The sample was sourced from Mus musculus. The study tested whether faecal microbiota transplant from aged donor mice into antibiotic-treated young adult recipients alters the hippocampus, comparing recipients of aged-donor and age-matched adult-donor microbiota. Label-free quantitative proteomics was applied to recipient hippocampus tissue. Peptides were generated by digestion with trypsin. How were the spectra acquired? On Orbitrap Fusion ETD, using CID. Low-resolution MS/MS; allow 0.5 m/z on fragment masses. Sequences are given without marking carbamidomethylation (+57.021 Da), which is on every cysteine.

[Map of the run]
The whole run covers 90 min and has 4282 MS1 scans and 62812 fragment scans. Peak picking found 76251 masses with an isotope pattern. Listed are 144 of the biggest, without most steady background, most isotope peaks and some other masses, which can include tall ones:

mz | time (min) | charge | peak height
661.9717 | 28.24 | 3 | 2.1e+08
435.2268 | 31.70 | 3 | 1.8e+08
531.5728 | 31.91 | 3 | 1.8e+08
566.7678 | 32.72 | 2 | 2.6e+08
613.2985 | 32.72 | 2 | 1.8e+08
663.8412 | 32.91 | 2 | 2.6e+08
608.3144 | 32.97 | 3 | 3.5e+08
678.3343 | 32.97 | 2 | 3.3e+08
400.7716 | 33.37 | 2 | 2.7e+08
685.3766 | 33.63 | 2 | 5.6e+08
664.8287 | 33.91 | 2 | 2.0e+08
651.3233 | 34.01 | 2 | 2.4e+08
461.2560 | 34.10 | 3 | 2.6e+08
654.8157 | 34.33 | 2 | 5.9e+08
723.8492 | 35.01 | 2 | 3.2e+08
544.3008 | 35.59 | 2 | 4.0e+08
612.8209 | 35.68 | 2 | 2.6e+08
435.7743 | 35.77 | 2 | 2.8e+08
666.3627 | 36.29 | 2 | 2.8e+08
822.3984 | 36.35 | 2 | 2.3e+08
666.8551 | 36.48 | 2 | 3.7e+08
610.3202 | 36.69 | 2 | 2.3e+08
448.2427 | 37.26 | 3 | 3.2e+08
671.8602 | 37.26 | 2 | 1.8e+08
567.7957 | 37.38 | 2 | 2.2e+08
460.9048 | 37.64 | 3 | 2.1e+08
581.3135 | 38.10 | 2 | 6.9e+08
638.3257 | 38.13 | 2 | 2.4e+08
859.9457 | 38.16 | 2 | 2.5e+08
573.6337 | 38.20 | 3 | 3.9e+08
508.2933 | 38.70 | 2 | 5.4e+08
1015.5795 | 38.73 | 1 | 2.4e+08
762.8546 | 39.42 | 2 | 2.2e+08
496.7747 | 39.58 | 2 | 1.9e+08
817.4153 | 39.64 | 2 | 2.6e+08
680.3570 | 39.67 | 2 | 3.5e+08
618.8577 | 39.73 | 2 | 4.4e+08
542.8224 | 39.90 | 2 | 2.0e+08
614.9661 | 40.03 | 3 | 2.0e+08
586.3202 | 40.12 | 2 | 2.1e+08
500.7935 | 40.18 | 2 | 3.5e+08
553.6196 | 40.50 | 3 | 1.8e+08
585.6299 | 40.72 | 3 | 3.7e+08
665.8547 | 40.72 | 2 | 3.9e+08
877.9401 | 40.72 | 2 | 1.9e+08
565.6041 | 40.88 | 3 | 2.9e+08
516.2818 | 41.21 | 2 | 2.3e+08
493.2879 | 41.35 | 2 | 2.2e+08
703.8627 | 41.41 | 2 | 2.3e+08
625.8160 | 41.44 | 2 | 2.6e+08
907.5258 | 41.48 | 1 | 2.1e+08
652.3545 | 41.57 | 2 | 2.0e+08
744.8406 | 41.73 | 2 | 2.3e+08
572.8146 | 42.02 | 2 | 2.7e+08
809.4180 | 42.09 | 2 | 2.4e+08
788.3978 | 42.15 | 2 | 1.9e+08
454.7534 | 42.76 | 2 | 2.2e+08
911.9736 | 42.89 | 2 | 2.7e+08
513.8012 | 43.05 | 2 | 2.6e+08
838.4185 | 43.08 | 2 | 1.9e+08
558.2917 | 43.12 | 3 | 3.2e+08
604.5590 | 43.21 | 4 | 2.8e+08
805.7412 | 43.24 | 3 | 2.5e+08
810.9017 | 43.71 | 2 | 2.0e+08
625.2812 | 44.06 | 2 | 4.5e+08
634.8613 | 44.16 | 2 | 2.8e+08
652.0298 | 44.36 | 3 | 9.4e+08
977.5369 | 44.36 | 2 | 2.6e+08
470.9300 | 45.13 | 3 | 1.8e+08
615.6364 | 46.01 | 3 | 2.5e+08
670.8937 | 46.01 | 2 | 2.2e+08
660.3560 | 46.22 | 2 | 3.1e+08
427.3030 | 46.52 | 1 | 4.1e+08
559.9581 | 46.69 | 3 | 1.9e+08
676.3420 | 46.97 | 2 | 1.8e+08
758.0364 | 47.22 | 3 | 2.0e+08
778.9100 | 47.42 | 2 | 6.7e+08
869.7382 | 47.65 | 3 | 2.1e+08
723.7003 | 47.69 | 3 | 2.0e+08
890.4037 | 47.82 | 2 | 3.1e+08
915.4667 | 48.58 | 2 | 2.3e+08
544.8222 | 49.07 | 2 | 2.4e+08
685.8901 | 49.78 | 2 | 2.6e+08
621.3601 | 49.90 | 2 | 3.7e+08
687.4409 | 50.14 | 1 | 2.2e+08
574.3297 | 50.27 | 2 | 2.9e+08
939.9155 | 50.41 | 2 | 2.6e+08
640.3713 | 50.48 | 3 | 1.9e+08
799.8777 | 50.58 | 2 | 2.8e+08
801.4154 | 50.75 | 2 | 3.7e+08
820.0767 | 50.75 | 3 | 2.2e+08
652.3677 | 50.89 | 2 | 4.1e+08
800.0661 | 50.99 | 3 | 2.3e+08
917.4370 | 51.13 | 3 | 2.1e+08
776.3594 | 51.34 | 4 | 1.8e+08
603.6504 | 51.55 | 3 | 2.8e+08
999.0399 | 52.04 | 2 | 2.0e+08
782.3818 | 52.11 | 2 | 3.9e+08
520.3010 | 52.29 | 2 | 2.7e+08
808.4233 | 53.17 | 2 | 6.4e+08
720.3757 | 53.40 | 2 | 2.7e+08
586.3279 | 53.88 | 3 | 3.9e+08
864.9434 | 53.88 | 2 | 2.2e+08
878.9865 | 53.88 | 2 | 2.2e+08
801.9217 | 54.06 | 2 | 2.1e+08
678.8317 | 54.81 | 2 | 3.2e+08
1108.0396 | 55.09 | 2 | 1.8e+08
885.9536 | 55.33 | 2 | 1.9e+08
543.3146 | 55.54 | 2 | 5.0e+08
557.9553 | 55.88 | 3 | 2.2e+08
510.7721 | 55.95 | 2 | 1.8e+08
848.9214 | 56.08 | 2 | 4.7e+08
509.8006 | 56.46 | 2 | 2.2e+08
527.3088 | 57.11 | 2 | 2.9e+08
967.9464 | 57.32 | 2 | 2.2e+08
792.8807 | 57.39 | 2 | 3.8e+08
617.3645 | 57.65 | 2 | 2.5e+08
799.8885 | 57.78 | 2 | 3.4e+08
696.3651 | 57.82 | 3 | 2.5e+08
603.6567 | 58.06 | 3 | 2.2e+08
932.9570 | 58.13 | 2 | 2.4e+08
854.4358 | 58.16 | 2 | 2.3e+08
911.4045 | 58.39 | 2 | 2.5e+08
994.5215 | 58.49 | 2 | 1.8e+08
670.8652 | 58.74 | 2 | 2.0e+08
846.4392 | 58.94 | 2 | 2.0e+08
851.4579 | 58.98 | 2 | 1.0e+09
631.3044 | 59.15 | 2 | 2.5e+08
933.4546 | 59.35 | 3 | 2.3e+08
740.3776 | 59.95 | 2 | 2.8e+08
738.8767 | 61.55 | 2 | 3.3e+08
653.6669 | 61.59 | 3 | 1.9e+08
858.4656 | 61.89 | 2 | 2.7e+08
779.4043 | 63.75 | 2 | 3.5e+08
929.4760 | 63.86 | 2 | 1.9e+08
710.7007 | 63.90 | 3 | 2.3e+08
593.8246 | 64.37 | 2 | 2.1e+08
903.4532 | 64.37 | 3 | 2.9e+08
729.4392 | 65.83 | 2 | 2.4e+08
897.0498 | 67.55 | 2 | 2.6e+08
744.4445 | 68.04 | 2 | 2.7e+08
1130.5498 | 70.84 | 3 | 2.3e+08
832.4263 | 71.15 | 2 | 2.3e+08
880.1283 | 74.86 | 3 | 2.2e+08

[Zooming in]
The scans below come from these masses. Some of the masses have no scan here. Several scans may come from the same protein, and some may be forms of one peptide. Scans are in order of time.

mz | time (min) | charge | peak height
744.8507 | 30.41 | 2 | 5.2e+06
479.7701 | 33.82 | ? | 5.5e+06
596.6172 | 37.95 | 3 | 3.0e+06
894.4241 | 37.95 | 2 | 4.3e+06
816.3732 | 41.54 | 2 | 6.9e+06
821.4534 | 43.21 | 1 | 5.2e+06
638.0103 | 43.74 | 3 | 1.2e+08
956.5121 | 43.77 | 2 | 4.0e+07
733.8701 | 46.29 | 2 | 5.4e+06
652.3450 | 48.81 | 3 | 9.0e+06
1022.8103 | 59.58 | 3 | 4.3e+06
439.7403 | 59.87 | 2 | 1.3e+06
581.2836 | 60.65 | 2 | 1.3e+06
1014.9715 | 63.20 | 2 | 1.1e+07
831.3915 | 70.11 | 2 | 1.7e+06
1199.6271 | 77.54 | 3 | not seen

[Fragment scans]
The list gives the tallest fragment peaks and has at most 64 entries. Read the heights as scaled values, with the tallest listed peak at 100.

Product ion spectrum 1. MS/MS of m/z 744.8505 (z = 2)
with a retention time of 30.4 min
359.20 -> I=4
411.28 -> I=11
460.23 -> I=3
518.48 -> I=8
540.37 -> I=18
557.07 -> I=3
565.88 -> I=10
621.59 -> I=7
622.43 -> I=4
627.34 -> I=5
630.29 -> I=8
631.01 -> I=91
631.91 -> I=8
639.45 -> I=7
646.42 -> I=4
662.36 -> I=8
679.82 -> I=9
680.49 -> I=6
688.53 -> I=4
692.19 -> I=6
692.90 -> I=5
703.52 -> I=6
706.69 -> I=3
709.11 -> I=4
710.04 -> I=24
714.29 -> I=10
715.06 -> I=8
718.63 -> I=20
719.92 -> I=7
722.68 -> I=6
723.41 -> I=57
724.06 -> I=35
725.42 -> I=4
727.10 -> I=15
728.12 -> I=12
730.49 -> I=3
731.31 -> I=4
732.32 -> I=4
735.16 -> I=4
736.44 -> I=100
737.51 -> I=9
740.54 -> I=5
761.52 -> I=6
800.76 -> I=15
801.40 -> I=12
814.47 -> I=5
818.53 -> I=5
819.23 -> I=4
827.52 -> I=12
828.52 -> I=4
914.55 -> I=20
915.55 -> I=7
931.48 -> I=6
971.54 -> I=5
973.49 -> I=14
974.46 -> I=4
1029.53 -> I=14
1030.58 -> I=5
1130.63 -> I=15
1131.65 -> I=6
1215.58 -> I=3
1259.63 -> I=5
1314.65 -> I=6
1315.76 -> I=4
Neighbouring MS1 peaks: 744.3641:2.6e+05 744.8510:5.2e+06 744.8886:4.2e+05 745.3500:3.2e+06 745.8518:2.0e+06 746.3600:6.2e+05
Peptide: [+43.0058]-SVETDSSTVEHVR, probability 0.85
Protein: Cytoplasmic FMR1-interacting protein 2 (Cyfip2, Q5SQX6)
Identified fragments: y3 (411.28) | y4 (540.37) | y5 (639.45) | y6 (740.54) | y7 (827.52) | y8 (914.55) | y9 (1029.53) | y10 (1130.63) | y10 2+ (565.88) | y11 (1259.63) | y11 2+ (630.29) | y12 2+ (679.82) | b3 (359.20) | b4 (460.23) | b6 (662.36) | b11 (1215.58) | b12 (1314.65) | y6-NH3 (723.41) | b7-H2O (731.31) | b9-H2O (931.48) | y7 isotope (828.52) | y8 isotope (915.55) | y9 isotope (1030.58) | y10 isotope (1131.65) | b12 isotope (1315.76)

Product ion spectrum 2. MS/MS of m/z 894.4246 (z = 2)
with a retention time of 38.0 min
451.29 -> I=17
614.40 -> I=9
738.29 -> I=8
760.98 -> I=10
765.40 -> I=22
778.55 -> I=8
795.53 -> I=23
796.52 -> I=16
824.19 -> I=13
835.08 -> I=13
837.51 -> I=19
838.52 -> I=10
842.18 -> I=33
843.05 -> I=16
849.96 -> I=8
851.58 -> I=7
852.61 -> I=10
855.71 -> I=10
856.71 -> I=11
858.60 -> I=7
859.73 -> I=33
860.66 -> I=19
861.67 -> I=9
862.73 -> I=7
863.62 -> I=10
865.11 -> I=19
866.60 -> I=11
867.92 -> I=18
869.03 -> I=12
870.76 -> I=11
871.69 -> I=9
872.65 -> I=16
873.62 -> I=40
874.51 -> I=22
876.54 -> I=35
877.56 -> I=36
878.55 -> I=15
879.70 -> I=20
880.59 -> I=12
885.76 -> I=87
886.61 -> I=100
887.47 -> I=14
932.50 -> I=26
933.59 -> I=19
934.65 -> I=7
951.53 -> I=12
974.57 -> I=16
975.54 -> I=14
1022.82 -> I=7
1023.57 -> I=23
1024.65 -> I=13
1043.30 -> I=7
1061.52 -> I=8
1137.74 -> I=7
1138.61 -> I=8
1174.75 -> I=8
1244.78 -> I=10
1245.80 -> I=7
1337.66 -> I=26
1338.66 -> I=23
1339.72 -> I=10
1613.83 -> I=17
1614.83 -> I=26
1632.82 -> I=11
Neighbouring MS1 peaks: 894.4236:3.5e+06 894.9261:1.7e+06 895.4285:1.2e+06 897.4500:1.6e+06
Peptide: RMISSYVGENAEFER, probability 0.90
Protein: Succinyl-CoA:3-ketoacid coenzyme A transferase 1, mitochondrial (Oxct1, Q9D0K2)
Identified fragments: y3 (451.29) | y6 (765.40) | y8 (951.53) | b6 (738.29) | b7 (837.51) | b9 (1023.57) | b10 (1137.74) | b12 (1337.66) | b14 (1613.83) | b8-H2O (876.54) | parent-H2O 2+ (885.76) | b7 isotope (838.52) | b9 isotope (1024.65) | b12 isotope (1338.66)

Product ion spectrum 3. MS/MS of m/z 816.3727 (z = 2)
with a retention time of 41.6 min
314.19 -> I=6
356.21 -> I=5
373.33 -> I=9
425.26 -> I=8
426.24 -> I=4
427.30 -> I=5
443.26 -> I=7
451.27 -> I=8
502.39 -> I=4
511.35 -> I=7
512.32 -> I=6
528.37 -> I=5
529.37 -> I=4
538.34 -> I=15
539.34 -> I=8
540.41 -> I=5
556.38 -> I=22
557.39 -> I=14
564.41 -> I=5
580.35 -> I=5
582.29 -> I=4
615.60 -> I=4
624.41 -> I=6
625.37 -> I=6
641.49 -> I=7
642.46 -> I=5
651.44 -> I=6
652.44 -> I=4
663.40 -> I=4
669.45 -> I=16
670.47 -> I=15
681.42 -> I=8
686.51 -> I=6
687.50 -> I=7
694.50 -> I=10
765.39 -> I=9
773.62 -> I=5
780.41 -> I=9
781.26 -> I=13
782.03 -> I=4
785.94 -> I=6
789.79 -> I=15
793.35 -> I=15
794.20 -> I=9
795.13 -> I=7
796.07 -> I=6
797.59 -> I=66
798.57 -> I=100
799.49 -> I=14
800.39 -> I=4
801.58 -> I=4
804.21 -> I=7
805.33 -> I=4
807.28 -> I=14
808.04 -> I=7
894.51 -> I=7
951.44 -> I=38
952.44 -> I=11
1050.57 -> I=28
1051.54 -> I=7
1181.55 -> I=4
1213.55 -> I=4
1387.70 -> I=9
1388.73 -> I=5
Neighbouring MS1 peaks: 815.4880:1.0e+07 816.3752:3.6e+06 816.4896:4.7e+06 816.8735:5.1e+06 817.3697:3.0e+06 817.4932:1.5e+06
Against scan 2, the neutral mass is about 156.10 Da lighter. The peaks in common include scan 2's y3, y6 and y8. Moved by the same mass: that scan's b6 to 582.29 (b5 here), b7 to 681.42 (b6 here), b12 to 1181.55 (b11 here).
Peptide: MISSYVGENAEFER, probability 0.99
Protein: Succinyl-CoA:3-ketoacid coenzyme A transferase 1, mitochondrial (Oxct1, Q9D0K2)
Identified fragments: y3 (451.27) | y4 (580.35) | y5 (651.44) | y6 (765.39) | y7 (894.51) | y8 (951.44) | y9 (1050.57) | y10 (1213.55) | y12 (1387.70) | y12 2+ (694.50) | b5 (582.29) | b6 (681.42) | b11 (1181.55) | b3-H2O (314.19) | b5-H2O (564.41) | b6-H2O (663.40) | parent-H2O 2+ (807.28) | y8 isotope (952.44) | y9 isotope (1051.54) | y12 isotope (1388.73)

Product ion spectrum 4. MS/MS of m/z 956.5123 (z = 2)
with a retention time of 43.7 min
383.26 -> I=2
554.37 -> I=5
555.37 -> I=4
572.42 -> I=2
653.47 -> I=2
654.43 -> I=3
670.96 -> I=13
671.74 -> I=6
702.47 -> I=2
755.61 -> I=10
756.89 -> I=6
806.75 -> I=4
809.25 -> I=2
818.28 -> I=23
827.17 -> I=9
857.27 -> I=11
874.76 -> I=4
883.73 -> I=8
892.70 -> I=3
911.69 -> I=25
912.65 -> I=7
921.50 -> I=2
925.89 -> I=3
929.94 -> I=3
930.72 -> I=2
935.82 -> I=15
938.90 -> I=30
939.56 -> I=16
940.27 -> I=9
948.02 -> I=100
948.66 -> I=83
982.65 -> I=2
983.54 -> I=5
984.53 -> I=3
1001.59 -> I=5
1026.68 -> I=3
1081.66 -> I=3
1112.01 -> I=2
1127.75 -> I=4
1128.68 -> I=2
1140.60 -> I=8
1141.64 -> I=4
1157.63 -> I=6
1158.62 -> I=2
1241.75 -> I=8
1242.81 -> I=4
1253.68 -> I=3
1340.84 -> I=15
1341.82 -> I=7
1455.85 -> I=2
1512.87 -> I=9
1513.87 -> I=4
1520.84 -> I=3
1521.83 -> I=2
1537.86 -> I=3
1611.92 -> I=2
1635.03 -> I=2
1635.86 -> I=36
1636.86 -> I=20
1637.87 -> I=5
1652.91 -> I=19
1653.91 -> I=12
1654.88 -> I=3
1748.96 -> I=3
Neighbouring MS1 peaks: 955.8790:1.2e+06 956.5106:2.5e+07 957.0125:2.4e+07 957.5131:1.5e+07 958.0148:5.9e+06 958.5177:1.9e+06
Peptide: QATVGDVNTDRPGLLDLK, probability 0.99
Protein: Acyl-CoA-binding protein (Dbi, P31786)
Identified fragments: y7 (755.61) | y8 (911.69) | y9 (1026.68) | y10 (1127.75) | y11 (1241.75) | y12 (1340.84) | y12 2+ (670.96) | y13 (1455.85) | y14 (1512.87) | y14 2+ (756.89) | y15 (1611.92) | y15 2+ (806.75) | y16 2+ (857.27) | y17 2+ (892.70) | b6 (572.42) | b10 (1001.59) | b11 (1157.63) | b15 (1537.86) | b16 (1652.91) | b16 2+ (827.17) | b4-NH3 (383.26) | b6-H2O (554.37) | b7-H2O (653.47) | b7-NH3 (654.43) | b10-H2O (983.54) | b11-NH3 (1140.60) | b15-NH3 (1520.84) | b16-H2O (1635.03) | b16-NH3 (1635.86) | b17-NH3 (1748.96) | y8 isotope (912.65) | y10 isotope (1128.68) | b11-NH3 isotope (1141.64) | b11 isotope (1158.62) | y11 isotope (1242.81) | y12 isotope (1341.82) | y14 isotope (1513.87) | b15-NH3 isotope (1521.83) | b16-NH3 isotope (1636.86) | b16 isotope (1653.91)

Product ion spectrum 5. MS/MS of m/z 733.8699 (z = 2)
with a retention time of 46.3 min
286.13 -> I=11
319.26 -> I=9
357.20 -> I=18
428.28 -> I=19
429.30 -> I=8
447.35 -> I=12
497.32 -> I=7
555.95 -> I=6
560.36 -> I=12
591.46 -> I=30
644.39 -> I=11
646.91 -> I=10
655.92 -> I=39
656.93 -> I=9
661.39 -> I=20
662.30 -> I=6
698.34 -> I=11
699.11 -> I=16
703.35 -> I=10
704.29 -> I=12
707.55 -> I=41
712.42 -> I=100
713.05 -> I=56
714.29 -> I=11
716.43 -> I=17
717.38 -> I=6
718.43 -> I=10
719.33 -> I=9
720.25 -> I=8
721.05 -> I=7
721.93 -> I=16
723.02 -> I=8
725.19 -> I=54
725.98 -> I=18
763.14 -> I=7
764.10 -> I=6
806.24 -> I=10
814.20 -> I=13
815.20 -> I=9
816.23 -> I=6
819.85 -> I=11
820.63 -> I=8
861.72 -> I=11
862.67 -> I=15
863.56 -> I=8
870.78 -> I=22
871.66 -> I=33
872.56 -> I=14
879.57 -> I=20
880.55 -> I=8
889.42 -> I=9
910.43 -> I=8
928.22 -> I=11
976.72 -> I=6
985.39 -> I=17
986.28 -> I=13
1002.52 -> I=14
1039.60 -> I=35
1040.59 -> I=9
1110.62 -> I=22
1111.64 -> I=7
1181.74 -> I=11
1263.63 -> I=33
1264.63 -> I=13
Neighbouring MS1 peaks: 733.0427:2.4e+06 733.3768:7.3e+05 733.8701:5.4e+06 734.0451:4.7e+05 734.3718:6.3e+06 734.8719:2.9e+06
Peptide: [+43.0058]-IEAACFATIKDGK, probability 0.85
Protein: Isocitrate dehydrogenase [NAD] subunit alpha, mitochondrial (Idh3a, Q9D6R2)
Identified fragments: y3 (319.26) | y4 (447.35) | y5 (560.36) | y6 (661.39) | y8 (879.57) | y9 (1039.60) | y10 (1110.62) | y10 2+ (555.95) | y11 (1181.74) | y11 2+ (591.46) | y12 2+ (655.92) | b2 (286.13) | b3 (357.20) | b4 (428.28) | b11 (1263.63) | y6-NH3 (644.39) | b8-H2O (889.42) | b9-H2O (1002.52) | parent-H2O 2+ (725.19) | y6 isotope (662.30) | y8 isotope (880.55) | y9 isotope (1040.59) | y10 isotope (1111.64) | b11 isotope (1264.63)

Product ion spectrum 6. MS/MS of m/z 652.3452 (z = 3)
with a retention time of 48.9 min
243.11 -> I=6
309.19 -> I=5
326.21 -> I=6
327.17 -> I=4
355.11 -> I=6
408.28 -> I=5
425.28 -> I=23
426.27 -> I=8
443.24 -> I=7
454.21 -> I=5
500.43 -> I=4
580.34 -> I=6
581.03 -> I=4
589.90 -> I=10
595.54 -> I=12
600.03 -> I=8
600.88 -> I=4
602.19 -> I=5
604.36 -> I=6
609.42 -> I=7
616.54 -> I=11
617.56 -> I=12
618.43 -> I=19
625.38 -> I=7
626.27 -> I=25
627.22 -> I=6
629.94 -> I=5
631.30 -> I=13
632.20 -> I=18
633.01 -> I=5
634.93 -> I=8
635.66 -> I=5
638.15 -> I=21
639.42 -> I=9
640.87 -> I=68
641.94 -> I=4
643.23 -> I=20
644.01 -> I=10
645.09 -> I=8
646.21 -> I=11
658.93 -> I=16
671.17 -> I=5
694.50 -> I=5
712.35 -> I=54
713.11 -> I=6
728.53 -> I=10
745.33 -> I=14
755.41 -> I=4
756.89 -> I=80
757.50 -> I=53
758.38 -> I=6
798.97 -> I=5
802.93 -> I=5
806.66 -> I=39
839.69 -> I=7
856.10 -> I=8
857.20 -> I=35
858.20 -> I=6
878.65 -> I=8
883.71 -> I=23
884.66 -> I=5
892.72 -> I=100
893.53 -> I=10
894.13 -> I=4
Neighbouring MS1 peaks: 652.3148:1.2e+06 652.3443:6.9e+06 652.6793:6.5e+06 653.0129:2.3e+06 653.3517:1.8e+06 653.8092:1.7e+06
Peptide: [+43.0058]-QATVGDVNTDRPGLLDLK, probability 0.30
Protein: Acyl-CoA-binding protein (Dbi, P31786), if the peptide is right
Identified fragments: y7 (755.41) | y13 2+ (728.53) | y14 2+ (756.89) | y15 2+ (806.66) | y16 2+ (857.20) | y17 2+ (892.72) | y17 3+ (595.54) | b2 (243.11) | b4 (443.24) | b5 (500.43) | y17-H2O 2+ (883.71) | b3-H2O (326.21) | b4-H2O (425.28)

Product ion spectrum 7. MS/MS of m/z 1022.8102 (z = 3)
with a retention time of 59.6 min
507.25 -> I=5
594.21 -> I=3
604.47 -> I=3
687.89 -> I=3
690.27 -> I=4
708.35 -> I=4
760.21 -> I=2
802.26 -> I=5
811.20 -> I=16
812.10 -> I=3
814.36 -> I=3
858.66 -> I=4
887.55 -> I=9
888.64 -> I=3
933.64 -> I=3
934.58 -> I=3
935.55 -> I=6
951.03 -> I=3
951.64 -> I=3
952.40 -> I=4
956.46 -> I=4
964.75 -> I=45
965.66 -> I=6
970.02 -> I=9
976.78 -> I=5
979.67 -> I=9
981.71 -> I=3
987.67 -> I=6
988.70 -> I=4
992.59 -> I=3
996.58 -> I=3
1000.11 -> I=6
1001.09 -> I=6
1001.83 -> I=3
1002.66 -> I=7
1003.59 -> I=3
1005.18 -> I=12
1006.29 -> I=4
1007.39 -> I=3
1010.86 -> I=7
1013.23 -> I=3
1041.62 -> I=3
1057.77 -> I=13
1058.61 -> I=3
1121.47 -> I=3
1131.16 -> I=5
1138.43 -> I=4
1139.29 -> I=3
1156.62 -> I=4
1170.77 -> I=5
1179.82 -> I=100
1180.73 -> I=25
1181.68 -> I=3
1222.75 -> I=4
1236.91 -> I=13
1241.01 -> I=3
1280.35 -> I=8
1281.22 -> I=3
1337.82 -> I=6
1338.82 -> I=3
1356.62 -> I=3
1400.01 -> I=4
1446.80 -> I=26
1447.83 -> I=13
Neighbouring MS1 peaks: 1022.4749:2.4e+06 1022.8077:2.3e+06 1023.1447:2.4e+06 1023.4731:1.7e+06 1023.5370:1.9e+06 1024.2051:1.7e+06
Peptide: [+43.0058]-SDFDSNPFADPDLNNPFKDPSVTQVTR, probability 0.80
Protein: Secretory carrier-associated membrane protein 1 (Scamp1, Q8K021), if the peptide is right
Identified fragments: y5 (604.47) | y8 (887.55) | y9 (1002.66) | y14 2+ (802.26) | y15 2+ (858.66) | y17 2+ (964.75) | y19 2+ (1057.77) | y21 2+ (1179.82) | y22 2+ (1236.91) | y23 2+ (1280.35) | y26 3+ (979.67) | b26 2+ (1446.80) | y8 isotope (888.64) | y9 isotope (1003.59)

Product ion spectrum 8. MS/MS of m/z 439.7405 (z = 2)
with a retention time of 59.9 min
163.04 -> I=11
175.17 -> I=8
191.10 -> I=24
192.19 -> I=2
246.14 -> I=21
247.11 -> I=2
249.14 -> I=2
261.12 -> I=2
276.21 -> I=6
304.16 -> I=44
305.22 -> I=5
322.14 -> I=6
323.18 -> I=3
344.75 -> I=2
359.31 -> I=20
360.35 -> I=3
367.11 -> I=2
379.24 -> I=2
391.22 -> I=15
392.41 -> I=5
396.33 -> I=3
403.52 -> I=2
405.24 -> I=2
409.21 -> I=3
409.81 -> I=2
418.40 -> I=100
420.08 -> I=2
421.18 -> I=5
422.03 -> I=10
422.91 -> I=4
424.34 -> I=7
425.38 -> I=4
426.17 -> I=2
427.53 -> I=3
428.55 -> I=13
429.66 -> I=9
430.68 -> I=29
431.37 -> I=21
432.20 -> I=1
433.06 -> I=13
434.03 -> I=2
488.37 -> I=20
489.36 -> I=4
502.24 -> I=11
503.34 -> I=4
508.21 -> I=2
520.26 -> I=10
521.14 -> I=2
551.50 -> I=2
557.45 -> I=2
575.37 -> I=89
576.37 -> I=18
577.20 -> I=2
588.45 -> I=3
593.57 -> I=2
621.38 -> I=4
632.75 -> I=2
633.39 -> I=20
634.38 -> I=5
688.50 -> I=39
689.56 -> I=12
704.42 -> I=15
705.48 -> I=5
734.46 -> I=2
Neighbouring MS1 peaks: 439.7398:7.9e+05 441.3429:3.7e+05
Peptide: [+43.0058]-FISELAR, probability 0.90
Protein: Cytoplasmic FMR1-interacting protein 2 (Cyfip2, Q5SQX6) (or a close relative)
Identified fragments: y1 (175.17) | y2 (246.14) | y3 (359.31) | y4 (488.37) | y5 (575.37) | y6 (688.50) | b1 (191.10) | b2 (304.16) | b3 (391.22) | b4 (520.26) | b5 (633.39) | b6 (704.42) | b4-H2O (502.24) | a1 (163.04) | a2 (276.21) | parent-H2O 2+ (430.68) | y3 isotope (360.35) | b3 isotope (392.41) | y4 isotope (489.36) | b4-H2O isotope (503.34) | b4 isotope (521.14) | y5 isotope (576.37) | b5 isotope (634.38) | y6 isotope (689.56) | b6 isotope (705.48)

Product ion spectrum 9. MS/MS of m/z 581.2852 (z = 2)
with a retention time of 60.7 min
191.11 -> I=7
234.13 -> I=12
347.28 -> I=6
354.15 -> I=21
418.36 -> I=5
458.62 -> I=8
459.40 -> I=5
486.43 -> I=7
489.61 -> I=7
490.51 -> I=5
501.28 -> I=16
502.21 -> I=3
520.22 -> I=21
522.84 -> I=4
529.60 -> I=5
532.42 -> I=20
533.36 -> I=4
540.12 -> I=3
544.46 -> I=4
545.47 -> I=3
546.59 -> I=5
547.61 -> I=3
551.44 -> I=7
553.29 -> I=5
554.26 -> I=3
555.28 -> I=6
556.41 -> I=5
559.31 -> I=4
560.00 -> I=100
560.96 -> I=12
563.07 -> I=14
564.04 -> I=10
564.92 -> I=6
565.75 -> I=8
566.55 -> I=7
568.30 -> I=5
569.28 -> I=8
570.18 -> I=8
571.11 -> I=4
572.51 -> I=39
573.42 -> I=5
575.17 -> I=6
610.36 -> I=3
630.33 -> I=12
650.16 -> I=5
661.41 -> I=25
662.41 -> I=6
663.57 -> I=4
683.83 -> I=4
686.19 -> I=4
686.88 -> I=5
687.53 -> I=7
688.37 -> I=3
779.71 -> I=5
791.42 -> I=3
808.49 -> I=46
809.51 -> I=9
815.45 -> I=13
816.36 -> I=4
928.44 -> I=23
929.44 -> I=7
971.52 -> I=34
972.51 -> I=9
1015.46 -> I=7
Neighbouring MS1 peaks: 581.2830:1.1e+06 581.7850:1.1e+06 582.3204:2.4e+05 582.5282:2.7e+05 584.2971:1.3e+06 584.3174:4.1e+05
Peptide: [+43.0058]-FYFENALSK, probability 0.90
Protein: Calcium/calmodulin-dependent protein kinase type II subunit delta (Camk2d, Q6PHZ2)
Identified fragments: y2 (234.13) | y3 (347.28) | y4 (418.36) | y5 (532.42) | y6 (661.41) | y7 (808.49) | y8 (971.52) | b1 (191.11) | b2 (354.15) | b3 (501.28) | b4 (630.33) | b6 (815.45) | b7 (928.44) | b8 (1015.46) | y7-NH3 (791.42) | parent-H2O 2+ (572.51) | b3 isotope (502.21) | y5 isotope (533.36) | y6 isotope (662.41) | y7 isotope (809.51) | b6 isotope (816.36) | b7 isotope (929.44) | y8 isotope (972.51)

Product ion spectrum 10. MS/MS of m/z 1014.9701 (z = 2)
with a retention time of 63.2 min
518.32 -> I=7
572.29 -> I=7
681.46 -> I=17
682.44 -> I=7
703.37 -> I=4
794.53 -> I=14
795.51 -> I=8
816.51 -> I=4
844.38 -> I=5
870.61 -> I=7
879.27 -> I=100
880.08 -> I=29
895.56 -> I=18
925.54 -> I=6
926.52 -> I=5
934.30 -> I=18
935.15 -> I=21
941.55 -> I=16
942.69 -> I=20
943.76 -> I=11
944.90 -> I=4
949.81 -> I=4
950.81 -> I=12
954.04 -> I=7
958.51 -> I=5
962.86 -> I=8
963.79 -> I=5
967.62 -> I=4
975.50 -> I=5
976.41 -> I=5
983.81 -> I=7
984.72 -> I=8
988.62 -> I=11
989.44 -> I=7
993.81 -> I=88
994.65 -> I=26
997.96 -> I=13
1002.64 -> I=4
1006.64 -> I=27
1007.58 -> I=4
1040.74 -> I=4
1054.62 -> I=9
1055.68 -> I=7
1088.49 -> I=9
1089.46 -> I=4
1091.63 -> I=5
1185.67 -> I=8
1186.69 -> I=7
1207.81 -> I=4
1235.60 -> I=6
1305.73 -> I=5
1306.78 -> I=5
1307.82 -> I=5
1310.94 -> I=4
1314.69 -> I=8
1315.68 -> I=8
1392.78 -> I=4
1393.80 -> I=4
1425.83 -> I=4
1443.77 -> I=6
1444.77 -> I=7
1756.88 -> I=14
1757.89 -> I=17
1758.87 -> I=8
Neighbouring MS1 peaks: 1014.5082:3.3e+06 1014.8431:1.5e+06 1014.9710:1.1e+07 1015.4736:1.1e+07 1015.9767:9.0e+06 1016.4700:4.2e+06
Peptide: [+43.0058]-TQPTDEEMLFIYSHFK, probability 0.90
Protein: Acyl-CoA-binding protein (Dbi, P31786)
Identified fragments: y4 (518.32) | y5 (681.46) | y6 (794.53) | y7 (941.55) | y8 (1054.62) | y9 (1185.67) | y10 (1314.69) | y11 (1443.77) | y14 (1756.88) | y14 2+ (879.27) | b7 (844.38) | b8 (975.50) | b9 (1088.49) | b10 (1235.60) | y11-H2O (1425.83) | b8-NH3 (958.51) | a7 (816.51) | y5 isotope (682.44) | y6 isotope (795.51) | y8 isotope (1055.68) | b9 isotope (1089.46) | y9 isotope (1186.69) | y11 isotope (1444.77) | y14 isotope (1757.89)

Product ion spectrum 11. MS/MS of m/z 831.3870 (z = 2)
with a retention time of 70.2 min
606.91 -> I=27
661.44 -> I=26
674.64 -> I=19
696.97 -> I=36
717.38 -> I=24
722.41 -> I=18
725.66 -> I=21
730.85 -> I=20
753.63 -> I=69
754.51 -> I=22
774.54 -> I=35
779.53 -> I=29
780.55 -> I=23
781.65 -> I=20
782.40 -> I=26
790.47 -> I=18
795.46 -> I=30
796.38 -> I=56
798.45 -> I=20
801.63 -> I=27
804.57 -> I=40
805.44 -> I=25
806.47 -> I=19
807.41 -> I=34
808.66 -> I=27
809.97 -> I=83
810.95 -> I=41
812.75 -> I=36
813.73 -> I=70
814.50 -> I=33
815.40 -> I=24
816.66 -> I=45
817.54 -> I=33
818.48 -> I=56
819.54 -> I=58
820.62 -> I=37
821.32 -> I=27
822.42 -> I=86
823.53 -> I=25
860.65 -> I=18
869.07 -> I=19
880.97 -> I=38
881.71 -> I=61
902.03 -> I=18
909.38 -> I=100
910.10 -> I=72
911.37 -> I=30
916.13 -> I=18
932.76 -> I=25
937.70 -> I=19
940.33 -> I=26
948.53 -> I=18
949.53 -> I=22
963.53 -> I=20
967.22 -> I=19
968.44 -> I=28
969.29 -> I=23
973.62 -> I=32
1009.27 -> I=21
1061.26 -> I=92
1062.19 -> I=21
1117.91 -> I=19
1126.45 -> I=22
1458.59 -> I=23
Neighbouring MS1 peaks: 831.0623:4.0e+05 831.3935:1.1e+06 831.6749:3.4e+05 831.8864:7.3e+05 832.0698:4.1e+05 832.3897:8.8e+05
Peptide: unidentified

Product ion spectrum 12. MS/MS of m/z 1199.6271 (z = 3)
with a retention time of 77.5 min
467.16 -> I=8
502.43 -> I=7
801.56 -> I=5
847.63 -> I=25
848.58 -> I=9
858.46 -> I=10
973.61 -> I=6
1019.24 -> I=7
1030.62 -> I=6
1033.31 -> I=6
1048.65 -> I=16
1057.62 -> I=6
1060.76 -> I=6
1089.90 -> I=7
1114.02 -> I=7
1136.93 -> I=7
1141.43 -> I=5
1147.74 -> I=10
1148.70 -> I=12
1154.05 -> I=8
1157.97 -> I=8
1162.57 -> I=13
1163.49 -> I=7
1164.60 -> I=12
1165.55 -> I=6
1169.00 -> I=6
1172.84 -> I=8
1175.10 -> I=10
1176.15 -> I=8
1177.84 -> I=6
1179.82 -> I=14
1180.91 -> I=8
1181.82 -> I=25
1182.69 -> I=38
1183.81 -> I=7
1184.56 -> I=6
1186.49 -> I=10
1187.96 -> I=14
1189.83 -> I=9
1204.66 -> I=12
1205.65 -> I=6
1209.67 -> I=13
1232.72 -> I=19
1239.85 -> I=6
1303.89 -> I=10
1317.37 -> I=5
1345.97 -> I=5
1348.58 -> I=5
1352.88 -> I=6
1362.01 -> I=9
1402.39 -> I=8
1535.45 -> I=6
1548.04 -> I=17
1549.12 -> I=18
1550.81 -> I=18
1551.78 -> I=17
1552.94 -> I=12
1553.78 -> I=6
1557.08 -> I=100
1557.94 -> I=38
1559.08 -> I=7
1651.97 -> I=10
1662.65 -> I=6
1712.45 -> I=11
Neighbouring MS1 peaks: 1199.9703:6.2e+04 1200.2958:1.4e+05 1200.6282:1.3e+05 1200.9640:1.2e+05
Peptide: [+43.0058]-IQSIPLVIGQFLEAVDQNTAIVGSTTGSNYYVR, probability 0.35
Protein: 26S proteasome regulatory subunit 6B (Psmc4, P54775), if the peptide is right
Identified fragments: y6 (801.56) | y7 (858.46) | y11 (1204.66) | y18 2+ (973.61) | y22 2+ (1179.82) | y24 2+ (1317.37) | y25 2+ (1345.97) | y26 2+ (1402.39) | y29 2+ (1557.08) | b11 (1239.85) | b12 (1352.88) | b15 (1651.97) | b31 2+ (1662.65) | y29-H2O 2+ (1548.04) | b21 2+ or y10 (1147.74) | y11 isotope (1205.65)

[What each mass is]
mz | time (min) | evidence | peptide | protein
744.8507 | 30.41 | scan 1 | [+43.0058]-SVETDSSTVEHVR | Cyfip2
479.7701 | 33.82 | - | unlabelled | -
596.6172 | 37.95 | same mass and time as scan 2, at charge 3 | RMISSYVGENAEFER | Oxct1
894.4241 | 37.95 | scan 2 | RMISSYVGENAEFER | Oxct1
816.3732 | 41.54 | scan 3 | MISSYVGENAEFER | Oxct1
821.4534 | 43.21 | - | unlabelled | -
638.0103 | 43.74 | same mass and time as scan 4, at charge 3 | QATVGDVNTDRPGLLDLK | Dbi
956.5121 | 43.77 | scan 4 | QATVGDVNTDRPGLLDLK | Dbi
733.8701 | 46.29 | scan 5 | [+43.0058]-IEAACFATIKDGK | Idh3a
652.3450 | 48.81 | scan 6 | [+43.0058]-QATVGDVNTDRPGLLDLK (only a guess) | Dbi, if the peptide is right
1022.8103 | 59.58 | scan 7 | [+43.0058]-SDFDSNPFADPDLNNPFKDPSVTQVTR (uncertain) | Scamp1, if the peptide is right
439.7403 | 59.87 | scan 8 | [+43.0058]-FISELAR | Cyfip2 (or a close relative)
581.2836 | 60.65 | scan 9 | [+43.0058]-FYFENALSK | Camk2d
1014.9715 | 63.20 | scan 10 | [+43.0058]-TQPTDEEMLFIYSHFK | Dbi
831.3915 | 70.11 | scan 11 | unlabelled | -
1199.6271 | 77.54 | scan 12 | [+43.0058]-IQSIPLVIGQFLEAVDQNTAIVGSTTGSNYYVR (only a guess) | Psmc4, if the peptide is right

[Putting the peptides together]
- Scans 1 and 8: 2 peptides of Cytoplasmic FMR1-interacting protein 2 (Cyfip2, Q5SQX6). These scans cover residues 359-365 and 1227-1239 of its 1253 residues. 1 of the peptides could also come from a close relative.
- Scans 2 and 3: 2 peptides of Succinyl-CoA:3-ketoacid coenzyme A transferase 1, mitochondrial (Oxct1, Q9D0K2). These scans cover residues 110-124 of its 520 residues.
- Scans 4 and 10: 2 peptides of Acyl-CoA-binding protein (Dbi, P31786). These scans cover residues 18-51 of its 87 residues. Scan 6 may belong here too.